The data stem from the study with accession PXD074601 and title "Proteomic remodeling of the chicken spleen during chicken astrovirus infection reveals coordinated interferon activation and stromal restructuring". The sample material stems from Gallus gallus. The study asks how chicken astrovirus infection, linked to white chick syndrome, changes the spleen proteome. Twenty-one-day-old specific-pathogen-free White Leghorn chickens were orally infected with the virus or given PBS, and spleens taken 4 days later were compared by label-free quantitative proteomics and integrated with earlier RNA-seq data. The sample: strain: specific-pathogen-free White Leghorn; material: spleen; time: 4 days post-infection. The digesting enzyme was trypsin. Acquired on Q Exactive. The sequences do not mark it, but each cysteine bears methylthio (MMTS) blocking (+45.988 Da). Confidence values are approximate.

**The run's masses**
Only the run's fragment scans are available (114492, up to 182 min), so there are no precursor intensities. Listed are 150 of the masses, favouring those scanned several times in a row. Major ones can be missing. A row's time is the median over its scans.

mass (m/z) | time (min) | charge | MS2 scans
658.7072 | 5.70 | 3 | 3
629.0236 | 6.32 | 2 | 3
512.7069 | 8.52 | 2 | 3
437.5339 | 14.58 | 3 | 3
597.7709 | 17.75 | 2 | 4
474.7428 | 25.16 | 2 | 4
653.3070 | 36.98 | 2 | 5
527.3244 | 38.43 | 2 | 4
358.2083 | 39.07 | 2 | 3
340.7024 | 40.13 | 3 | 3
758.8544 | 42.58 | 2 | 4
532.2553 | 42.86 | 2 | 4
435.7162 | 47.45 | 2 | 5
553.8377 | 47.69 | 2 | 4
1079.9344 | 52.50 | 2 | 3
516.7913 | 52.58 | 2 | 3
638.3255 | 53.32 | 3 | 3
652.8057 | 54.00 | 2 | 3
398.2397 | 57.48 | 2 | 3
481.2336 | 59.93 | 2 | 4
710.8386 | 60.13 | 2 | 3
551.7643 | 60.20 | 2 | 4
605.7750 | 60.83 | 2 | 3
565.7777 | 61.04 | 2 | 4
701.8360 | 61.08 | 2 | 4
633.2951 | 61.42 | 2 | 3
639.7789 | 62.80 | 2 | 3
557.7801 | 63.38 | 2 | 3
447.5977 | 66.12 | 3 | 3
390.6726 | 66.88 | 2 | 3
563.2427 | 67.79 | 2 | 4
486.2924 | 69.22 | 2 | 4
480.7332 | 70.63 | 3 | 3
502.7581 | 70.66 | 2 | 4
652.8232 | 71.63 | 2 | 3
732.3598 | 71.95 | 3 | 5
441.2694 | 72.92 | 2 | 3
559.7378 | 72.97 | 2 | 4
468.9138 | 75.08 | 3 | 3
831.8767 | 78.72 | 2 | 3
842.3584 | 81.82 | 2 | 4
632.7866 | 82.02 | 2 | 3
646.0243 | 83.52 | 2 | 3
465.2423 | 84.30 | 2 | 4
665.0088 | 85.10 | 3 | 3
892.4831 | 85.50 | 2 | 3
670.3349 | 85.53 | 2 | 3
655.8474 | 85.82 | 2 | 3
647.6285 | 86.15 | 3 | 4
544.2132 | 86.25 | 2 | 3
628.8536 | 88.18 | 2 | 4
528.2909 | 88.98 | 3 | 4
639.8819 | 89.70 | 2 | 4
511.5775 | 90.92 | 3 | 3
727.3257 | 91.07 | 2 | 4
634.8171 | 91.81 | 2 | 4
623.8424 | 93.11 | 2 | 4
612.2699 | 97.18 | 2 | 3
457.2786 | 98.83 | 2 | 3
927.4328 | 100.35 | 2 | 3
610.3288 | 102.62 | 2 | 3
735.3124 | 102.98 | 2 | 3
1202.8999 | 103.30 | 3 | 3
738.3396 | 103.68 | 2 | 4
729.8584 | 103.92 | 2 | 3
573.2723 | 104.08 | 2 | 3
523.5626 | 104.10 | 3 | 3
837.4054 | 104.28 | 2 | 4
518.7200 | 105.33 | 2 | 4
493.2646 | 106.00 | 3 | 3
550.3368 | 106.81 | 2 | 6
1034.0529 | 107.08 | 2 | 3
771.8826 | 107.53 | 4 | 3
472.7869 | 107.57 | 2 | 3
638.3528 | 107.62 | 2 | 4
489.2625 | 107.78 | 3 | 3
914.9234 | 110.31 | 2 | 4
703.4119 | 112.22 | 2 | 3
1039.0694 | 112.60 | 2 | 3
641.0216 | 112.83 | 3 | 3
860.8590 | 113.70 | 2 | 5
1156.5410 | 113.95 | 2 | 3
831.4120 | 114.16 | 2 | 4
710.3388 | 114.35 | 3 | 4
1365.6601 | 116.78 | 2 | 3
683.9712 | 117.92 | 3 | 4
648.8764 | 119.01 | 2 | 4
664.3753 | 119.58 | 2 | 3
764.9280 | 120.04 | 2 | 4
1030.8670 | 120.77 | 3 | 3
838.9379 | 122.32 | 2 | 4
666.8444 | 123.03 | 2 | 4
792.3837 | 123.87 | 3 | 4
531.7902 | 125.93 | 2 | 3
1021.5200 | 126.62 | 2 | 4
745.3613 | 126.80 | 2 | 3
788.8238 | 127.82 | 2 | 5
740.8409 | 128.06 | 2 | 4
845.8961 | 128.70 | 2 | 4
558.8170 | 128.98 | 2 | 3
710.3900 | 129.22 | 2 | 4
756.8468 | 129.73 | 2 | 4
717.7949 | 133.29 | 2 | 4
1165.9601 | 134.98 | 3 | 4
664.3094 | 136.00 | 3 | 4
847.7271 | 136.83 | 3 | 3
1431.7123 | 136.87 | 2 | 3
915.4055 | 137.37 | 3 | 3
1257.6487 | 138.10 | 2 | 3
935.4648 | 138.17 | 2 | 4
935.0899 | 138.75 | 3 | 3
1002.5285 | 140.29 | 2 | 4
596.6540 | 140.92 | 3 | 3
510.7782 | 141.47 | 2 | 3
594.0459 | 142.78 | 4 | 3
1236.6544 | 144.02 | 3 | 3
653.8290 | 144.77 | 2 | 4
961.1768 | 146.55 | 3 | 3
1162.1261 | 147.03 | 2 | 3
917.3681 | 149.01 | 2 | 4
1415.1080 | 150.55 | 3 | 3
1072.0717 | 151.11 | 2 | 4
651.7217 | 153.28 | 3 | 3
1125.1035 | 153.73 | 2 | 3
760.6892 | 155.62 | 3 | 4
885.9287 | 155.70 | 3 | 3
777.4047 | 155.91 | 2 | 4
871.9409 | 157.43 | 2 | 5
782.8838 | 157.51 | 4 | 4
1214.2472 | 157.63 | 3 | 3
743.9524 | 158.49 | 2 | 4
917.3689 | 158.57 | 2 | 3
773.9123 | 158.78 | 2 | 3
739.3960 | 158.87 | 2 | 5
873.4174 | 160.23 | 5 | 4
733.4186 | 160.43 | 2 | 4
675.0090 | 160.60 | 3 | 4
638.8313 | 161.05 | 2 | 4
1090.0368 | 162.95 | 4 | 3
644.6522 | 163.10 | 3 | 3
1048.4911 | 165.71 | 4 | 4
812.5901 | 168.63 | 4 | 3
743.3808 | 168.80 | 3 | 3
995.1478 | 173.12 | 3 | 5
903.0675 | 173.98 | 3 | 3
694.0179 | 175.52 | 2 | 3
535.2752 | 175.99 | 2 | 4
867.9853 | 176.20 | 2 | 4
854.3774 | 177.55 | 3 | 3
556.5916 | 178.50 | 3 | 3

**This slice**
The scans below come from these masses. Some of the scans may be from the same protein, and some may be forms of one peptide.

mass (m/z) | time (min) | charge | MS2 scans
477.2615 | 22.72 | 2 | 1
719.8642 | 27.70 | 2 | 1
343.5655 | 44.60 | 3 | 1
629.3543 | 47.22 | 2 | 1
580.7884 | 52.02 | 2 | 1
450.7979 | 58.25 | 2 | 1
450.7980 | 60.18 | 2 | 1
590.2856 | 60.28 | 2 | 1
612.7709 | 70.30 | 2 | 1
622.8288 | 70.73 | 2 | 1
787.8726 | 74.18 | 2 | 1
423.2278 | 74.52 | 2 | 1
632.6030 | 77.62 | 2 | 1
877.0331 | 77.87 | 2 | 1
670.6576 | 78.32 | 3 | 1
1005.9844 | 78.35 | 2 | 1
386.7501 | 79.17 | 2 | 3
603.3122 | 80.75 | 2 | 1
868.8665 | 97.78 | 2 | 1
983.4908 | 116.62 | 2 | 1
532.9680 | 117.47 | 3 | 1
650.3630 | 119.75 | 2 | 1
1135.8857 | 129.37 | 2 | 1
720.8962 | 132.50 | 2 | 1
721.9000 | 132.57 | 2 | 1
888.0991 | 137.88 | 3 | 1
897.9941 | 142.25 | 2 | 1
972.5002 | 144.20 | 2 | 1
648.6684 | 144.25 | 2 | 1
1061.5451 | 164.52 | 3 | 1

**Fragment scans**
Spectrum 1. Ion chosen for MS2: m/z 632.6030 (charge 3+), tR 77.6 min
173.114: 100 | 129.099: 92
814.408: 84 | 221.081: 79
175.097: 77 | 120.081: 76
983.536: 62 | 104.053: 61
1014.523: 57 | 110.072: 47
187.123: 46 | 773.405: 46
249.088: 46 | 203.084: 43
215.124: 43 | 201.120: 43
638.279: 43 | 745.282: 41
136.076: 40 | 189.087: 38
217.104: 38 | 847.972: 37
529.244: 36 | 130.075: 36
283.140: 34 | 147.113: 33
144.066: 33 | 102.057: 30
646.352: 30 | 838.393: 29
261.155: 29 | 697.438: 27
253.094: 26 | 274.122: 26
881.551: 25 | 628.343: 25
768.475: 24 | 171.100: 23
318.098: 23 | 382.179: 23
Fragment assignments: y1 147.113; y2 261.155; y5 638.279; y7 838.393; b6 745.282; a2 189.087; imm(E) 102.057; imm(H) 110.072; imm(F) 120.081
Ranking:
#1 DTFEHDPSESLDDFNK [0.90]
Source protein: BCL2 associated transcription factor 1 (BCLAF1, A0A1D5PC74)

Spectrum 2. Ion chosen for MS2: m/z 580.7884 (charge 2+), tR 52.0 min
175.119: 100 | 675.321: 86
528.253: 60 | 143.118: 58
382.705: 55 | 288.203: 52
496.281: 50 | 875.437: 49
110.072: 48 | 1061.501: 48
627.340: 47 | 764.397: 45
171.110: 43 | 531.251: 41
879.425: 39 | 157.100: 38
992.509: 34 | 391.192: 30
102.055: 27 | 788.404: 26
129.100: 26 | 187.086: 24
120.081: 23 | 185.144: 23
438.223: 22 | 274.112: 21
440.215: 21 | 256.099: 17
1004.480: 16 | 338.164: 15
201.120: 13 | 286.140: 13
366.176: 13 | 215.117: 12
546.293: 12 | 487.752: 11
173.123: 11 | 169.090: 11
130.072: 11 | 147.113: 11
Fragment assignments: y1 175.119; y3 391.192; y4 528.253; y5 675.321; y5^2 338.164; y6 788.404; y7 875.437; y7^2 438.223; y8 1004.480; y9 1061.501; y9^2 531.251; b3 286.140; a2 129.100; imm(E) 102.055; imm(H) 110.072; imm(F) 120.081
Ranking:
#1 VGESLFHTDR [0.99]
Source protein: NADH dehydrogenase [ubiquinone] 1 alpha subcomplex subunit 13 (NDUFA13, A0A1D5P179)

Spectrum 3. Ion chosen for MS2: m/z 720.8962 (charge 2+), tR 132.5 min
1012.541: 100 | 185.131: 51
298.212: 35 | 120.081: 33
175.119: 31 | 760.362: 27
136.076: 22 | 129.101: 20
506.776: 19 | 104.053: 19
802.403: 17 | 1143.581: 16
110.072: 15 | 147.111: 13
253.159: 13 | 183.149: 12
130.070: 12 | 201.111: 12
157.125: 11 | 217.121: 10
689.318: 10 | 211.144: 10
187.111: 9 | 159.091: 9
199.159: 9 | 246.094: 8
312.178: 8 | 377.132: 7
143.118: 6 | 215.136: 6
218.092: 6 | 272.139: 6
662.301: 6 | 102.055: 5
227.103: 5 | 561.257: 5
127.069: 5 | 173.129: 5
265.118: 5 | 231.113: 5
Fragment assignments: y1 175.119; y5 561.257; y6 689.318; y7 802.403; y9 1012.541; y9^2 506.776; y10 1143.581; b2 185.131; b3 298.212; y2-18 272.139; int. PL-28 183.149; int. PL 211.144; imm(E) 102.055; imm(M) 104.053
Ranking:
#1 IALMPLLQAEADR [0.99]
Source protein: NADH dehydrogenase [ubiquinone] 1 alpha subcomplex subunit 13 (NDUFA13, A0A1D5P179)

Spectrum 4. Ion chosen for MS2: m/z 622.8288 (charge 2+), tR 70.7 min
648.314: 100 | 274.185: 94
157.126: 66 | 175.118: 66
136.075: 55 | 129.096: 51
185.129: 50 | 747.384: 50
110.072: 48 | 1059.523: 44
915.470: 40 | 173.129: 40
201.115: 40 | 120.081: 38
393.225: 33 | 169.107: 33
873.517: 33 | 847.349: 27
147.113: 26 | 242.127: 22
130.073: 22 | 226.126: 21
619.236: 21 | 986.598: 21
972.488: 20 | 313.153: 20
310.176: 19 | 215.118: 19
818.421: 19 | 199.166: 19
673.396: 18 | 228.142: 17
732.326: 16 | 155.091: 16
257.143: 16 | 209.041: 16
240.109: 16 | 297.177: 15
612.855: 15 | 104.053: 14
Fragment assignments: y1 175.118; y2 274.185; y6 648.314; y7 747.384; y8 818.421; y9 915.470; y10 972.488; y11 1059.523; b2 185.129; imm(M) 104.053
Ranking:
#1 ALSGPAVGAMDVR at M+1 [0.99]
Source protein: Nucleoporin NUP53 (NUP35, A0A8V0Y885)

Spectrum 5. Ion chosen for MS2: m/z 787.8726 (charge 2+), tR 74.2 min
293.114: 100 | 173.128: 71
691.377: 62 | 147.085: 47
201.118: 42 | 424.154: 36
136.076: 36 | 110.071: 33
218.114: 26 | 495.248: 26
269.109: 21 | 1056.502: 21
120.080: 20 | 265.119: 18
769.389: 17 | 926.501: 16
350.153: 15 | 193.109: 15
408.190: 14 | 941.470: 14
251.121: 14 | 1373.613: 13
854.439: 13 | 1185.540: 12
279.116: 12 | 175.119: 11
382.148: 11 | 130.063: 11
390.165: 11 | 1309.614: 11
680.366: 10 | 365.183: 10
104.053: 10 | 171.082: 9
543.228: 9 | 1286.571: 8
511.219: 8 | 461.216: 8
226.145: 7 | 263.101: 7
Fragment assignments: y4 495.248; y6 691.377; y7 854.439; y8 941.470; y9 1056.502; y10 1185.540; y11 1286.571; y12 1373.613; a2 173.128; imm(F) 120.080; imm(Y) 136.076
Ranking:
#1 SLSTEDSYPVSNFK at M+1 [0.99]
Source protein: Dedicator of cytokinesis 8 (DOCK8, A0A8V0Y442)

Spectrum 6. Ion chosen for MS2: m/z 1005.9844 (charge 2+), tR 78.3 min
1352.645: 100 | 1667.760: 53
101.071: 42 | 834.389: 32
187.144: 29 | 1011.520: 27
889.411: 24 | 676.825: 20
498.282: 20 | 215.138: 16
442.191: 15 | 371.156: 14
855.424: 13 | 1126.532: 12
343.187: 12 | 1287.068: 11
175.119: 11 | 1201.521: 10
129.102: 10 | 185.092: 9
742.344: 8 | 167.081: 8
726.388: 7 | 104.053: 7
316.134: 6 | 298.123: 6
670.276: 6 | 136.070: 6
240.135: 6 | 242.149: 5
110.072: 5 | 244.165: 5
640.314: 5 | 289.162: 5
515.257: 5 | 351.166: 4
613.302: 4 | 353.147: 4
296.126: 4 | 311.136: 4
Fragment assignments: y1 175.119; y4 498.282; y5 613.302; y6 726.388; y7 855.424; y9 1011.520; y10 1126.532; y12 1352.645; y12^2 676.825; y13^2 742.344; y15 1667.760; y15^2 834.389; b2 215.138; y16-18^2 889.411; b6-18 640.314; a2 187.144; int. PS-18 167.081; int. PS 185.092; int. LQ 242.149; int. PSM-18 298.123; int. PSM 316.134; imm(Q) 101.071; imm(M) 104.053; imm(H) 110.072
Ranking:
#1 TLQPSMPEDGVELDSHVR at M+1 [0.99]
Source protein: Dedicator of cytokinesis 8 (DOCK8, A0A8V0Y442)

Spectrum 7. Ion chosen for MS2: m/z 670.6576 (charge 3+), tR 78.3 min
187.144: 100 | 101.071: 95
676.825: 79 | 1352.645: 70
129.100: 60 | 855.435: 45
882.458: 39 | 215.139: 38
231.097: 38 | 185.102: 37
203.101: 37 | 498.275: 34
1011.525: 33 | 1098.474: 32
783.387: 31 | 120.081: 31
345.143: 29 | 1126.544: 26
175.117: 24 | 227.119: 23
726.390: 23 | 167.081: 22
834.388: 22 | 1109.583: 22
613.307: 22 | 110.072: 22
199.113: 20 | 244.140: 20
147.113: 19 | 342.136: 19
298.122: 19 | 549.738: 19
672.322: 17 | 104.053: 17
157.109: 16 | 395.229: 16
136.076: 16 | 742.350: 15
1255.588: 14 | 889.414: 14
Fragment assignments: y1 175.117; y4 498.275; y5 613.307; y6 726.390; y7 855.435; y9 1011.525; y10 1126.544; y11 1255.588; y12 1352.645; y12^2 676.825; y13^2 742.350; y15^2 834.388; b2 215.139; y1-18 157.109; y16-18^2 889.414; a2 187.144; imm(Q) 101.071; imm(M) 104.053; imm(H) 110.072
Ranking:
#1 TLQPSMPEDGVELDSHVR [0.99]
Source protein: Dedicator of cytokinesis 8 (DOCK8, A0A8V0Y442)

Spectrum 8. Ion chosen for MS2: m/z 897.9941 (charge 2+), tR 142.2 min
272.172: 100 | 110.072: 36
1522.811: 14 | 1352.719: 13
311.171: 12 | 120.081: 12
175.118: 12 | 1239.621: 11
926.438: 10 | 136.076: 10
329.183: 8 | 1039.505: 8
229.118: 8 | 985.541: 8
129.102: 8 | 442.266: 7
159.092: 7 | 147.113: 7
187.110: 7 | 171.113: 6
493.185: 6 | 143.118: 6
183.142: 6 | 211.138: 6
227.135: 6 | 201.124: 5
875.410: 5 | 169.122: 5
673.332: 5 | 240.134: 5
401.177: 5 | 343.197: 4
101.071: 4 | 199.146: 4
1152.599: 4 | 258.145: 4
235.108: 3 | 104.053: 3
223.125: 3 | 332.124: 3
Fragment assignments: y1 175.118; y2 272.172; y8 926.438; y10 1152.599; y11 1239.621; y12 1352.719; b2 171.113; b3 258.145; b4 329.183; b5 442.266; b15 1522.811; b3-18 240.134; b4-18 311.171; a2 143.118; int. VS 187.110; int. LS 201.124; int. DL 229.118; imm(H) 110.072
Ranking:
#1 AVSAILSLLSSHDLDPR at M+1 [0.99]
Source protein: Dedicator of cytokinesis 8 (DOCK8, A0A8V0Y442)

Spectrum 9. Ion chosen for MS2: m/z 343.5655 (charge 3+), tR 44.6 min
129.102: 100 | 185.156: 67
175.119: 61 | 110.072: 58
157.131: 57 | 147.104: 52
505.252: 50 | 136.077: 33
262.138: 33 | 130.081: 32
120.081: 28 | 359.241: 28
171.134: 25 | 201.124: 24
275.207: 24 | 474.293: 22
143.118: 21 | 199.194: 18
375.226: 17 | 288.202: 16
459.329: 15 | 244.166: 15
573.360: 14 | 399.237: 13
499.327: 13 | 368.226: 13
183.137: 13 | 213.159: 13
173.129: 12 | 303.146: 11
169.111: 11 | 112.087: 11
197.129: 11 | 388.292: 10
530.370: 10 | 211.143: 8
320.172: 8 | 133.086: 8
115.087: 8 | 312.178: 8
Fragment assignments: y2 275.207; y3 388.292; y4 459.329; y5 530.370; y7^3 244.166; b5 499.327; y1-18 129.102; b4-18 368.226
Ranking:
#1 KGLSLAALKK [0.75]
Source protein: Histone H1.11L (P08287), if the peptide is right

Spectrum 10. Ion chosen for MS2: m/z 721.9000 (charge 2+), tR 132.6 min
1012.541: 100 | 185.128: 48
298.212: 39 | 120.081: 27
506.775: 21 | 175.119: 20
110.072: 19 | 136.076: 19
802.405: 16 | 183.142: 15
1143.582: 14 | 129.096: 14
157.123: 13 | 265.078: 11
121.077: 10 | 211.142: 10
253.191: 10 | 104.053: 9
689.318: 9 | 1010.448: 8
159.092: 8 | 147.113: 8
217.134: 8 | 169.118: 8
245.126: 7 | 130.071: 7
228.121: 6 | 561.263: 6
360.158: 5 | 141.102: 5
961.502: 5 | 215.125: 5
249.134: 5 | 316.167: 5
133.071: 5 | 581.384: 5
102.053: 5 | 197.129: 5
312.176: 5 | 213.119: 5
Fragment assignments: y1 175.119; y5 561.263; y6 689.318; y7 802.405; y9 1012.541; y9^2 506.775; y10 1143.582; b2 185.128; b3 298.212; int. PL 211.142; int. ALM 316.167; imm(E) 102.053; imm(M) 104.053
Ranking:
#1 IALMPLLQAEADR at M+2 [0.99]
Source protein: NADH dehydrogenase [ubiquinone] 1 alpha subcomplex subunit 13 (NDUFA13, A0A1D5P179)

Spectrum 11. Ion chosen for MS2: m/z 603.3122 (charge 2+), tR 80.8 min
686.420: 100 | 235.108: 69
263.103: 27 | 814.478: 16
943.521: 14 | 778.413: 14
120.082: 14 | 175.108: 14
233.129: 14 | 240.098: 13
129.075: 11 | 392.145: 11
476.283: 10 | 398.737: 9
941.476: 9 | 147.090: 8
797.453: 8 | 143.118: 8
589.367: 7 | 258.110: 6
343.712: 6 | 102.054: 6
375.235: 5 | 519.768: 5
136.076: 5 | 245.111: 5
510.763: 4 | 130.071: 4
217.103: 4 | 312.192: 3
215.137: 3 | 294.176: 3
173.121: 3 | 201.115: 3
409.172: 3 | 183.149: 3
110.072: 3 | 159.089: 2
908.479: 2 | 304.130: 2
Fragment assignments: y3 375.235; y4 476.283; y5 589.367; y6 686.420; y6^2 343.712; y7 814.478; y8 943.521; b2 263.103; b3 392.145; y7-17 797.453; y7-18^2 398.737; a2 235.108; int. LT 215.137; int. EQ-18 240.098; int. EQ 258.110; int. PLT 312.192; imm(E) 102.054; imm(F) 120.082
Ranking:
#1 DFEQPLTISR [0.99]
Source protein: PDZ and LIM domain 1 (PDLIM1, A0A8V0ZLR0)

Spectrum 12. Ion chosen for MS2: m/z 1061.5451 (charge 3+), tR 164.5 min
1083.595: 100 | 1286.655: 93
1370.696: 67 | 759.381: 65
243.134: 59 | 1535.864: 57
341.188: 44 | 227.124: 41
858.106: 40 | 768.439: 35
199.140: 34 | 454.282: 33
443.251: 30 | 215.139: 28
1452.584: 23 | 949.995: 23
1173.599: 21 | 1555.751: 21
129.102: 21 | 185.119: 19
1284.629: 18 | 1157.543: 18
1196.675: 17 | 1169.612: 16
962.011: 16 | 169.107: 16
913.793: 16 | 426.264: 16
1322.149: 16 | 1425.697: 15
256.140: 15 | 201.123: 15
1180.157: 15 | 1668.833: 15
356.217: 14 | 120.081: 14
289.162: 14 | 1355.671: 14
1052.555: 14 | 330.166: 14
Fragment assignments: y2 289.162; y6 759.381; y9 1083.595; y10 1196.675; y13 1535.864; y13^2 768.439; y16^2 949.995; y20^2 1173.599; y22^2 1286.655; y23^2 1322.149; y24^2 1370.696; b2 243.134; b3 356.217; b4 443.251; b12 1284.629; a2 215.139; int. IS 201.123; int. EIS 330.166; imm(F) 120.081
Ranking:
#1 LEISPAPENLGYCLTPELLPVKPFPENR [0.90]
Source protein: Dedicator of cytokinesis 8 (DOCK8, A0A8V0Y442)

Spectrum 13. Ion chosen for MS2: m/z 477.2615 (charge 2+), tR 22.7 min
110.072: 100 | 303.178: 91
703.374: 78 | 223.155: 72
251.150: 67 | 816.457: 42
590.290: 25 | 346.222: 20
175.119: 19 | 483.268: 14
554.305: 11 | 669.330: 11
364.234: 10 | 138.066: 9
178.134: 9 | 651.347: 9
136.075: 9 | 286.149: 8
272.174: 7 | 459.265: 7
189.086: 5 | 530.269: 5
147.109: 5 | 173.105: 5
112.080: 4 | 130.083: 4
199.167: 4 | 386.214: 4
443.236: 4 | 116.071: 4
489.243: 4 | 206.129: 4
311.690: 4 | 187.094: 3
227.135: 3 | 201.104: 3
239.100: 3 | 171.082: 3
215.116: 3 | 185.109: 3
Fragment assignments: y1 175.119; y2 303.178; y4 489.243; y5 590.290; y6 703.374; y7 816.457; b2 251.150; b3 364.234; b6 651.347; y2-17 286.149; b3-18 346.222; a2 223.155; imm(H) 110.072
Ranking:
#1 HLITADQR [0.99]
Source protein: Dedicator of cytokinesis 8 (DOCK8, A0A8V0Y442)

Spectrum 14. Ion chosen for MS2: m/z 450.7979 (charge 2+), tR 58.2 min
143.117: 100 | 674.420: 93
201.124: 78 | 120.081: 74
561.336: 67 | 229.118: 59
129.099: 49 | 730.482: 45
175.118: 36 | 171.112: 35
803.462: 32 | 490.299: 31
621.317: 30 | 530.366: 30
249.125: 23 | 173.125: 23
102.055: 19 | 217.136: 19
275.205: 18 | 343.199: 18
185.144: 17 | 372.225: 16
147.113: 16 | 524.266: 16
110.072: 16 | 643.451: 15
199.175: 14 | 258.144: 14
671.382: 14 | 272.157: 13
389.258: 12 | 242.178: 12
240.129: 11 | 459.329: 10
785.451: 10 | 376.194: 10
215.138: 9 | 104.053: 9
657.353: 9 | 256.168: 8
Fragment assignments: y1 147.113; y2 275.205; y4 459.329; y5 530.366; y6 643.451; y7 730.482; b2 171.112; b3 258.144; a2 143.117; int. LAA 256.168; int. SLAA 343.199
Ranking:
#1 GLSLAALKK [0.99]
Source protein: Histone H1.11L (P08287)

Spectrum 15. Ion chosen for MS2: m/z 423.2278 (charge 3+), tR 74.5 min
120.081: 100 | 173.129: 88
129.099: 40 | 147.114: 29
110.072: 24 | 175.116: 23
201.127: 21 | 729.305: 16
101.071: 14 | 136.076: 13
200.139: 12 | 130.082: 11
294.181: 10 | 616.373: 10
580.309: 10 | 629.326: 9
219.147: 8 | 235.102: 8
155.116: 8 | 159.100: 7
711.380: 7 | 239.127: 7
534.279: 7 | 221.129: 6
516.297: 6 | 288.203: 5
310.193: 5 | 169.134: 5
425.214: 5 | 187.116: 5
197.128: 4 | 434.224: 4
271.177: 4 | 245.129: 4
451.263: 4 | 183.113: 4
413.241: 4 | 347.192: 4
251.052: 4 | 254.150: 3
Fragment assignments: y1 147.114; y2 294.181; y3^2 221.129; y5 629.326; y7^2 434.224; y9^2 534.279; b2 201.127; y7-18^2 425.214; b2-18 183.113; a2 173.129; imm(H) 110.072; imm(F) 120.081
Ranking:
#1 TVSLTHSTFFK [0.99]
Source protein: Dedicator of cytokinesis 8 (DOCK8, A0A8V0Y442)

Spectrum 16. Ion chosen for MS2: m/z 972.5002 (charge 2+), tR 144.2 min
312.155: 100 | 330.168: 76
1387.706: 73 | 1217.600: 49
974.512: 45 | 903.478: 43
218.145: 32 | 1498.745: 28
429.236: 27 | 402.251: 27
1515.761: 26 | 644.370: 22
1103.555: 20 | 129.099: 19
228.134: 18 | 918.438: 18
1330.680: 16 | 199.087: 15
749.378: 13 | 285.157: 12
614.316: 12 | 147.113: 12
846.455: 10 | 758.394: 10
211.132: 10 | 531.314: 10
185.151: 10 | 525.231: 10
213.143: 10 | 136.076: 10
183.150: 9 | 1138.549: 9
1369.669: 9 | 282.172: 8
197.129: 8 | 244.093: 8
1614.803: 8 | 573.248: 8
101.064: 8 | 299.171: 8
Fragment assignments: y1 147.113; y5 531.314; y8 846.455; y9 903.478; y10 974.512; y11 1103.555; y12 1217.600; y13 1330.680; y14 1387.706; y15 1515.761; y15^2 758.394; b3 330.168; b4 429.236; b6 614.316; y15-17 1498.745; y15-18^2 749.378; b3-18 312.155; int. VQ 228.134; int. NE 244.093; int. VQG 285.157; int. QGL 299.171
Ranking:
#1 DTIVQGLNEAGSDLEAIAK [0.99]
Source protein: eIF5-mimic protein 1 (BZW2, Q5ZL42)

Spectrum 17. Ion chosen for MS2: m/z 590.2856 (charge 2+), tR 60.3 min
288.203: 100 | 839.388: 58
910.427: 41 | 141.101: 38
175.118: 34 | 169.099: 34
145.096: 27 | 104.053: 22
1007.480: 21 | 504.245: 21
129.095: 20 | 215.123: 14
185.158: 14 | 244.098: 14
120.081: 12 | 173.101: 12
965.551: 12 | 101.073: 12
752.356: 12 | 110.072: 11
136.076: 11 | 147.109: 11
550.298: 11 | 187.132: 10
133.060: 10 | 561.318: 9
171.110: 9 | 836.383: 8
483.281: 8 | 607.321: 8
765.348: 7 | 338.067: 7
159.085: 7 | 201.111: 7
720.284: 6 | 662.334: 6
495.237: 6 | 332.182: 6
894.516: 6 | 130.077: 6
Fragment assignments: y1 175.118; y2 288.203; y4 550.298; y6 752.356; y7 839.388; y8 910.427; y9 1007.480; y9^2 504.245; y9-18^2 495.237; a2 145.096; int. AP-28 141.101; int. AP 169.099; imm(F) 120.081
Ranking:
#1 TAPASSDFDLR [0.99]
Source protein: Dedicator of cytokinesis 8 (DOCK8, A0A8V0Y442)

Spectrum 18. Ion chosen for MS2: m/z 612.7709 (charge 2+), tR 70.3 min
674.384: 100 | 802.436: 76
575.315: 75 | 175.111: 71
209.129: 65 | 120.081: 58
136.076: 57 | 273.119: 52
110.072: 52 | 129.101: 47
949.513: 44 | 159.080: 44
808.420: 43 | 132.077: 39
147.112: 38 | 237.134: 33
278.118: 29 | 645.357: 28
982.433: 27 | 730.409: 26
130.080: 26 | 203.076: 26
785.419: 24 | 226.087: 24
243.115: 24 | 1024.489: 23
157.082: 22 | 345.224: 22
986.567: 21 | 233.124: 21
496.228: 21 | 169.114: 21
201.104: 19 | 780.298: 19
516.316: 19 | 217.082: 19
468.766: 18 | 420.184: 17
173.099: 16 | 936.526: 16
Fragment assignments: y1 147.112; y4 496.228; y9 982.433; y1-18 129.101
Ranking:
#1 NQGNSDICSLK [0.90]
Source protein: Dedicator of cytokinesis 8 (DOCK8, A0A8V0Y442)

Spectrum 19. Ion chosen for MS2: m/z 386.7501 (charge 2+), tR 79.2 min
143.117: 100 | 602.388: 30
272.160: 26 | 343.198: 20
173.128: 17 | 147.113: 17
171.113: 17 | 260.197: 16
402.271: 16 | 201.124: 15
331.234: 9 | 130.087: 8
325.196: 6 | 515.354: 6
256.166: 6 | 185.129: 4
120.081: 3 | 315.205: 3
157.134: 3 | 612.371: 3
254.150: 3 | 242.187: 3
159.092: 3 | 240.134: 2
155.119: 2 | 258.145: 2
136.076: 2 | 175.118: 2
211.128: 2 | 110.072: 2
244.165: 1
Against scan 14, this peptide measures about 128.10 Da lighter. Recurring here: scan 14's b2, b3 and y1. Moved by the same mass: scan 14's y4 to 331.234 (y3 here), y5 to 402.271 (y4 here), y6 to 515.354 (y5 here), y7 to 602.388 (y6 here).
Fragment assignments: y1 147.113; y2 260.197; y3 331.234; y4 402.271; y5 515.354; y6 602.388; b2 171.113; b3 258.145; y1-17 130.087; y2-18 242.187; b3-18 240.134; a2 143.117; int. LA-28 157.134; int. LS-28 173.128; int. LA 185.129; int. LS 201.124; int. SLA-18 254.150; int. LAA 256.166; int. SLA 272.160; int. SLAA 343.198
Ranking:
#1 GLSLAALK [0.95]
Source protein: Histone H1.11L (P08287)

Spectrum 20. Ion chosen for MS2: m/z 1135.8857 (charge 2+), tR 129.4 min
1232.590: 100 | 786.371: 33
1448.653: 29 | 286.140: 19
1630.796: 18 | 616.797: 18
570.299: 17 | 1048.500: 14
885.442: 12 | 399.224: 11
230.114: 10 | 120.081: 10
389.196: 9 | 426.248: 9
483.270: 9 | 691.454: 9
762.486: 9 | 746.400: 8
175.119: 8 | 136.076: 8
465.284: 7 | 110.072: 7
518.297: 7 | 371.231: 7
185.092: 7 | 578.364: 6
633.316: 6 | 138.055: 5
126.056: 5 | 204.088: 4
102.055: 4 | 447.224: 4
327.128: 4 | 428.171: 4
Fragment assignments: nothing assigned
Ranking: not identified

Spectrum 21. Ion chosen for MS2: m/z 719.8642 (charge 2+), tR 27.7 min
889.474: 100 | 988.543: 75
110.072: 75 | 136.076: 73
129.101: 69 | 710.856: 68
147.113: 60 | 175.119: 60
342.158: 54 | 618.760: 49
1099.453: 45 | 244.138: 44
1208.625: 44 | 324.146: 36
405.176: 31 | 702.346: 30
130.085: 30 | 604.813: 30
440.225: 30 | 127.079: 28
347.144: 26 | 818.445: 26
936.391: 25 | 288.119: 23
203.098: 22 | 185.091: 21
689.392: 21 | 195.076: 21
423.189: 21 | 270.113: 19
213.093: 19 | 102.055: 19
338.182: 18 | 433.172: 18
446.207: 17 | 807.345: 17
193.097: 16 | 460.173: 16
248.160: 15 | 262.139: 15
Fragment assignments: y1 147.113; y2 248.160; y6 689.392; y8 889.474; y9 988.543; y11 1208.625; y11^2 604.813; b3 288.119; y1-18 129.101; y1-17 130.085; b4-18 433.172; a1 102.055; prec-18^2 710.856; int. PS 185.091; imm(Y) 136.076
Ranking:
#1 ETGYVAERPSTTK [0.99]
Source protein: BCL2 associated transcription factor 1 (BCLAF1, A0A1D5PC74)

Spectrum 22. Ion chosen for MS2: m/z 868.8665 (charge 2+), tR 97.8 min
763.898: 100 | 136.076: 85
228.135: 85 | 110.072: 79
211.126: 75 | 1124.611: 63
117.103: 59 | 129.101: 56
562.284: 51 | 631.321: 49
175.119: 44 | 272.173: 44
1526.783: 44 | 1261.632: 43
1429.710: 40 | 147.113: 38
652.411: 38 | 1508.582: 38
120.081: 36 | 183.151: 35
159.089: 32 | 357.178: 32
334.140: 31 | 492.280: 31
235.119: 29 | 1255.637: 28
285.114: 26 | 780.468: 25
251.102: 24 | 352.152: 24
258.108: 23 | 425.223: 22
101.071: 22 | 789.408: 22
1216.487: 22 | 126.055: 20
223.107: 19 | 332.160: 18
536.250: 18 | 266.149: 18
Fragment assignments: y1 147.113; y3 425.223; y4 562.284; y6 789.408; y9 1216.487; b2 228.135; b3 357.178; imm(Q) 101.071; imm(H) 110.072; imm(F) 120.081; imm(Y) 136.076
Ranking:
#1 VQEYCYDNIHFMK at M+1 [0.99]
Source protein: eIF5-mimic protein 1 (BZW2, Q5ZL42)

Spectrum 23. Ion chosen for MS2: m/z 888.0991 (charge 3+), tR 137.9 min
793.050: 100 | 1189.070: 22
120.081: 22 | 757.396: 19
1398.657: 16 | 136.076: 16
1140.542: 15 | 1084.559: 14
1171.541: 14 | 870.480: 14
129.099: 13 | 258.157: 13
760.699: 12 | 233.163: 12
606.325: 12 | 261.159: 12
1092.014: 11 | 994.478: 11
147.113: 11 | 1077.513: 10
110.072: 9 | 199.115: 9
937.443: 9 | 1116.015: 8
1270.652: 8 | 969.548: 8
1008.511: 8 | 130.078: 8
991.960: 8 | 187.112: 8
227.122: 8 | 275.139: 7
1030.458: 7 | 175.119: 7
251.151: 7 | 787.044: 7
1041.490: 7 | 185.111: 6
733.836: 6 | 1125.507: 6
Fragment assignments: y1 147.113; y9 1030.458; y16^2 991.960; y17^2 1041.490; y18^2 1092.014; y19^2 1140.542; y19^3 760.699; y20^2 1189.070; y20^3 793.050; a2 258.157; imm(Y) 136.076
Ranking:
#1 WVPPTVDELYYLRPPAEMDNEK [0.90]
Source protein: NADH dehydrogenase [ubiquinone] 1 alpha subcomplex subunit 13 (NDUFA13, A0A1D5P179)

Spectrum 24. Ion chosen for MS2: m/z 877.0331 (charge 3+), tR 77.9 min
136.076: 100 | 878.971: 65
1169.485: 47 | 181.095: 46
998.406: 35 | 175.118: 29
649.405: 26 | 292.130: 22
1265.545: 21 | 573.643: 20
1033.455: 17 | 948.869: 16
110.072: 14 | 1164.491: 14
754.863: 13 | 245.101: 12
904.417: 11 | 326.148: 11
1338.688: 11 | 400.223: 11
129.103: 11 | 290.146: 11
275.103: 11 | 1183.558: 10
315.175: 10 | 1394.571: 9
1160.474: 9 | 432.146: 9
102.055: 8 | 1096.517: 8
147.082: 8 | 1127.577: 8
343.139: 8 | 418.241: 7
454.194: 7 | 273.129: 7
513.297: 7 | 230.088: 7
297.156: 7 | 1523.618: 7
Fragment assignments: y1 175.118; y2 290.146; y3 418.241; y7 904.417; y8 1033.455; y9 1164.491; y10 1265.545; y11 1394.571; y12 1523.618; y15^2 948.869; y16^2 998.406; y20^2 1169.485; b2 292.130; y3-18 400.223; y20-18^2 1160.474; b2-17 275.103; imm(E) 102.055; imm(Y) 136.076
Ranking:
#1 YQGDGIVEDEEETMENNEEKDR [0.99]
Source protein: BCL2 associated transcription factor 1 (BCLAF1, A0A1D5PC74)

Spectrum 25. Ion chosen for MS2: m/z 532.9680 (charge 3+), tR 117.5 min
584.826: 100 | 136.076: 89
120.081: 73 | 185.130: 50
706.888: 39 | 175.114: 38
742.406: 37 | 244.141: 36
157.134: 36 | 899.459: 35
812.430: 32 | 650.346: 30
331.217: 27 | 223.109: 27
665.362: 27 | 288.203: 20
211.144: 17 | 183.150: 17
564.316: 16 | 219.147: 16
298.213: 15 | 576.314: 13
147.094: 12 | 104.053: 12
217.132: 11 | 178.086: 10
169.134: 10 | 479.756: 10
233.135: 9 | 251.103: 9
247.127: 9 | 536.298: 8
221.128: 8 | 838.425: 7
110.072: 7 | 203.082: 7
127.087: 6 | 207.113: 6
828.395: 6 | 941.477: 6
Compared with scan 3, the neutral mass is about 156.10 Da heavier. Recurring here: scan 3's b2 and b3. Shifted by that mass, divided by the ion's charge: scan 3's y1 to 331.217 (y2 here), y9^2 to 584.826 (y10^2 here).
Fragment assignments: y2 331.217; y8^2 479.756; y9^2 536.298; y10^2 584.826; y11^2 650.346; y12^2 706.888; y13^2 742.406; b2 185.130; b3 298.213; y7-17 828.395; y8-17 941.477; y10-17^2 576.314; a2 157.134; int. PL-28 183.150; int. PL 211.144; imm(M) 104.053
Ranking:
#1 IALMPLLQAEADRR [0.99]
Source protein: NADH dehydrogenase [ubiquinone] 1 alpha subcomplex subunit 13 (NDUFA13, A0A1D5P179)

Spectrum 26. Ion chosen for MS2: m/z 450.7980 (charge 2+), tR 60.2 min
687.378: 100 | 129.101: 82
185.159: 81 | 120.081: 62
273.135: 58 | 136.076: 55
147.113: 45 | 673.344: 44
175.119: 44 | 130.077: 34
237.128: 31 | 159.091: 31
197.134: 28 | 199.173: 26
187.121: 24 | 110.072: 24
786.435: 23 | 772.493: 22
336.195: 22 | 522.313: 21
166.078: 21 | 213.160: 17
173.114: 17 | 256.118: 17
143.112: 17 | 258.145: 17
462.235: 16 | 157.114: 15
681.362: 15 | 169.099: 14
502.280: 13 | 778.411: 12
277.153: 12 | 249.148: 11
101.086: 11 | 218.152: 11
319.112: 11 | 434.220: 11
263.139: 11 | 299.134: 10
Fragment assignments: y1 147.113; y8 772.493; y1-18 129.101; b2-17 169.099
Ranking:
#1 KGLSLAALK [0.90]
Source protein: Histone H1.11L (P08287)

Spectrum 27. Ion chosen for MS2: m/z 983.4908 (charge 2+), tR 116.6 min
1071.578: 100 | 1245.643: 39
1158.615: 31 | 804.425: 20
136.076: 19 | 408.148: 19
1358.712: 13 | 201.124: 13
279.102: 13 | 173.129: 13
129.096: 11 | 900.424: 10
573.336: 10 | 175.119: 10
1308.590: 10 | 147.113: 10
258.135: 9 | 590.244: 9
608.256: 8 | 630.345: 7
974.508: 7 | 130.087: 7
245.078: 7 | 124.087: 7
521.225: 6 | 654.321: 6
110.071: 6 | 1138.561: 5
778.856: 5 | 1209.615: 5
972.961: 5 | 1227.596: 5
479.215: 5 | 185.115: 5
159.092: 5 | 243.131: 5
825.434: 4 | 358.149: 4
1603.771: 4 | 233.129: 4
Fragment assignments: y1 175.119; y5 573.336; y8 804.425; y11 1071.578; y12 1158.615; y13 1245.643; y14 1358.712; b2 201.124; b4 479.215; b5 608.256; b16 1603.771; b5-18 590.244; a2 173.129; int. DE 245.078; int. IYDE 521.225; imm(Y) 136.076
Ranking:
#1 SIYDELSSPGLGSSPLTSR [0.99]
Source protein: Nucleoporin NUP53 (NUP35, A0A8V0Y885)

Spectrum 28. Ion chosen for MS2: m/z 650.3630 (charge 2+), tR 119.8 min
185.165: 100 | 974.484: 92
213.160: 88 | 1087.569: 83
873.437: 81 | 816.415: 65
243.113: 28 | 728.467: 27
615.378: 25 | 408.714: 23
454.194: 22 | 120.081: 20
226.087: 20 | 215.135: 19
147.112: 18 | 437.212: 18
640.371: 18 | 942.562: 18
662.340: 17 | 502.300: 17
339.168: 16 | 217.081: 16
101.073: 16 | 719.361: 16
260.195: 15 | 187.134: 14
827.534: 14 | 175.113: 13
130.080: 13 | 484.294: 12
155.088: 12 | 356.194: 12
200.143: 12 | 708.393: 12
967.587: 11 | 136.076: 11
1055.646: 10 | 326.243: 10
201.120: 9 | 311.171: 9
Fragment assignments: y5 662.340; y6 719.361; y7 816.415; y7^2 408.714; y8 873.437; y9 974.484; y10 1087.569; b2 213.160; b3 326.243; a2 185.165; imm(F) 120.081
Ranking:
#1 IVLTGPGPWGFR [0.99]
Source protein: PDZ and LIM domain 1 (PDLIM1, A0A8V0ZLR0)

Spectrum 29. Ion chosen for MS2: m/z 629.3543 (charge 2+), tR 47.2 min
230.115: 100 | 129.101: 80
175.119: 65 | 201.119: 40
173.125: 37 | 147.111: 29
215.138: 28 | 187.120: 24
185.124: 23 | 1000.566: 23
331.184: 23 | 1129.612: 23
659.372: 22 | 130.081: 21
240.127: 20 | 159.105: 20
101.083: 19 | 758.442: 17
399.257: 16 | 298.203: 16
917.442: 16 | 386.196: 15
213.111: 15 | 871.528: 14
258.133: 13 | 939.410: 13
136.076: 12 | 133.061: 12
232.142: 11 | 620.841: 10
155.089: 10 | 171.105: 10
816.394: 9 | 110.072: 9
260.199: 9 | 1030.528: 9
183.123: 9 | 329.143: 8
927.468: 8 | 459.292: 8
Fragment assignments: y1 147.111; y2 260.199; y4 459.292; y6 659.372; y7 758.442; y8 871.528; y9 1000.566; y10 1129.612; b8 927.468; y1-18 129.101; prec-17^2 620.841
Ranking:
#1 KEELVAEQAIK [0.50]
#2 KEELVAEQALK [0.50]
Leucine and isoleucine cannot be told apart here.
Source protein: eIF5-mimic protein 1 (BZW2, Q5ZL42) (or a close relative)

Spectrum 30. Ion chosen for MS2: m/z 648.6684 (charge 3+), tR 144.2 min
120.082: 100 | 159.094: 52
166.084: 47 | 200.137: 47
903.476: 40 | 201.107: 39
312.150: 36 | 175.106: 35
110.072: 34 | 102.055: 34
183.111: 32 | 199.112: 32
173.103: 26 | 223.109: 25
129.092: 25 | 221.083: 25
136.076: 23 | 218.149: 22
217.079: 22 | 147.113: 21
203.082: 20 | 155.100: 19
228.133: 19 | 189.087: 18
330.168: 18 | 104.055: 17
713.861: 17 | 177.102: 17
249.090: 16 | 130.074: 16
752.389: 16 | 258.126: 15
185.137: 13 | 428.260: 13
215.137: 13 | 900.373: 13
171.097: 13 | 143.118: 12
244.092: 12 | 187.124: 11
The same neutral mass as scan 16, in a different charge state and at about the same time. The peaks in common include that scan's b3, y1 and y9.
Fragment assignments: y1 147.113; y2 218.149; y9 903.476; b2 217.079; b3 330.168; b3-18 312.150; a2 189.087; imm(E) 102.055
Ranking:
#1 DTIVQGLNEAGSDLEAIAK [0.90]
Source protein: eIF5-mimic protein 1 (BZW2, Q5ZL42)

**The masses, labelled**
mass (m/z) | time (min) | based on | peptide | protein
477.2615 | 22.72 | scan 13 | HLITADQR | DOCK8
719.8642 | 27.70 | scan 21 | ETGYVAERPSTTK | BCLAF1
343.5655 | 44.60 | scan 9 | KGLSLAALKK (uncertain) | Histone H1.11L (P08287), if the peptide is right
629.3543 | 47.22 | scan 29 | KEELVAEQAIK (I or L uncertain) | BZW2 (or a close relative)
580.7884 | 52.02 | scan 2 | VGESLFHTDR | NDUFA13
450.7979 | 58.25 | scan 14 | GLSLAALKK | Histone H1.11L (P08287)
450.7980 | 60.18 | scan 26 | KGLSLAALK | Histone H1.11L (P08287)
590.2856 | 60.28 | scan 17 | TAPASSDFDLR | DOCK8
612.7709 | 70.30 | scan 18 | NQGNSDICSLK | DOCK8
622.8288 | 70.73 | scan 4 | ALSGPAVGAMDVR at M+1 | NUP35
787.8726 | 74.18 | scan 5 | SLSTEDSYPVSNFK at M+1 | DOCK8
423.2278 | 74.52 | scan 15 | TVSLTHSTFFK | DOCK8
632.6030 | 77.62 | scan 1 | DTFEHDPSESLDDFNK | BCLAF1
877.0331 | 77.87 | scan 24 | YQGDGIVEDEEETMENNEEKDR | BCLAF1
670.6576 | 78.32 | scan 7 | TLQPSMPEDGVELDSHVR | DOCK8
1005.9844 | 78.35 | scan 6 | TLQPSMPEDGVELDSHVR at M+1 | DOCK8
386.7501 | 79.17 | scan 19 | GLSLAALK | Histone H1.11L (P08287)
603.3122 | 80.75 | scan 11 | DFEQPLTISR | PDLIM1
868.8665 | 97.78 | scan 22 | VQEYCYDNIHFMK at M+1 | BZW2
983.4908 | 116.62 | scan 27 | SIYDELSSPGLGSSPLTSR | NUP35
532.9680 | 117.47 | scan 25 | IALMPLLQAEADRR | NDUFA13
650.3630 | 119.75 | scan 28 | IVLTGPGPWGFR | PDLIM1
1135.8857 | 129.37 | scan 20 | unknown | -
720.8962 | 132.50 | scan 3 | IALMPLLQAEADR | NDUFA13
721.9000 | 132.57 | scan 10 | IALMPLLQAEADR at M+2 | NDUFA13
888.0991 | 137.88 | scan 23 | WVPPTVDELYYLRPPAEMDNEK | NDUFA13
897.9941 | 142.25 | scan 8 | AVSAILSLLSSHDLDPR at M+1 | DOCK8
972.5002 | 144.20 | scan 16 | DTIVQGLNEAGSDLEAIAK | BZW2
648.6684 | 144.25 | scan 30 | DTIVQGLNEAGSDLEAIAK | BZW2
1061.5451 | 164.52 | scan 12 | LEISPAPENLGYCLTPELLPVKPFPENR | DOCK8

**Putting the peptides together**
- Scans 1, 21 and 24: 3 peptides of BCL2 associated transcription factor 1 (BCLAF1, A0A1D5PC74). These scans cover residues 190-205, 463-475 and 893-914 of its 920 residues.
- Scans 2, 3, 10, 23 and 25: 4 peptides of NADH dehydrogenase [ubiquinone] 1 alpha subcomplex subunit 13 (NDUFA13, A0A1D5P179). These scans cover residues 69-82 and 106-137 of its 144 residues.
- Scans 4 and 27: 2 peptides of Nucleoporin NUP53 (NUP35, A0A8V0Y885). These scans cover residues 51-63 and 96-114 of its 330 residues.
- Scans 5, 6, 7, 8, 12, 13, 15, 17 and 18: 8 peptides of Dedicator of cytokinesis 8 (DOCK8, A0A8V0Y442). These scans cover residues 102-119, 136-146, 192-202, 450-474, 511-538, 1187-1203 and 2039-2046 of its 2104 residues.
- Scans 11 and 28: 2 peptides of PDZ and LIM domain 1 (PDLIM1, A0A8V0ZLR0). These scans cover residues 6-17 and 23-32 of its 385 residues.
- Scans 14, 19 and 26: 3 peptides of Histone H1.11L (P08287). These scans cover residues 60-69 of its 225 residues. Scan 9 may belong here too.
- Scans 16, 22, 29 and 30: 3 peptides of eIF5-mimic protein 1 (BZW2, Q5ZL42). These scans cover residues 32-50, 310-320 and 346-358 of its 414 residues. 1 of the peptides could also come from a close relative.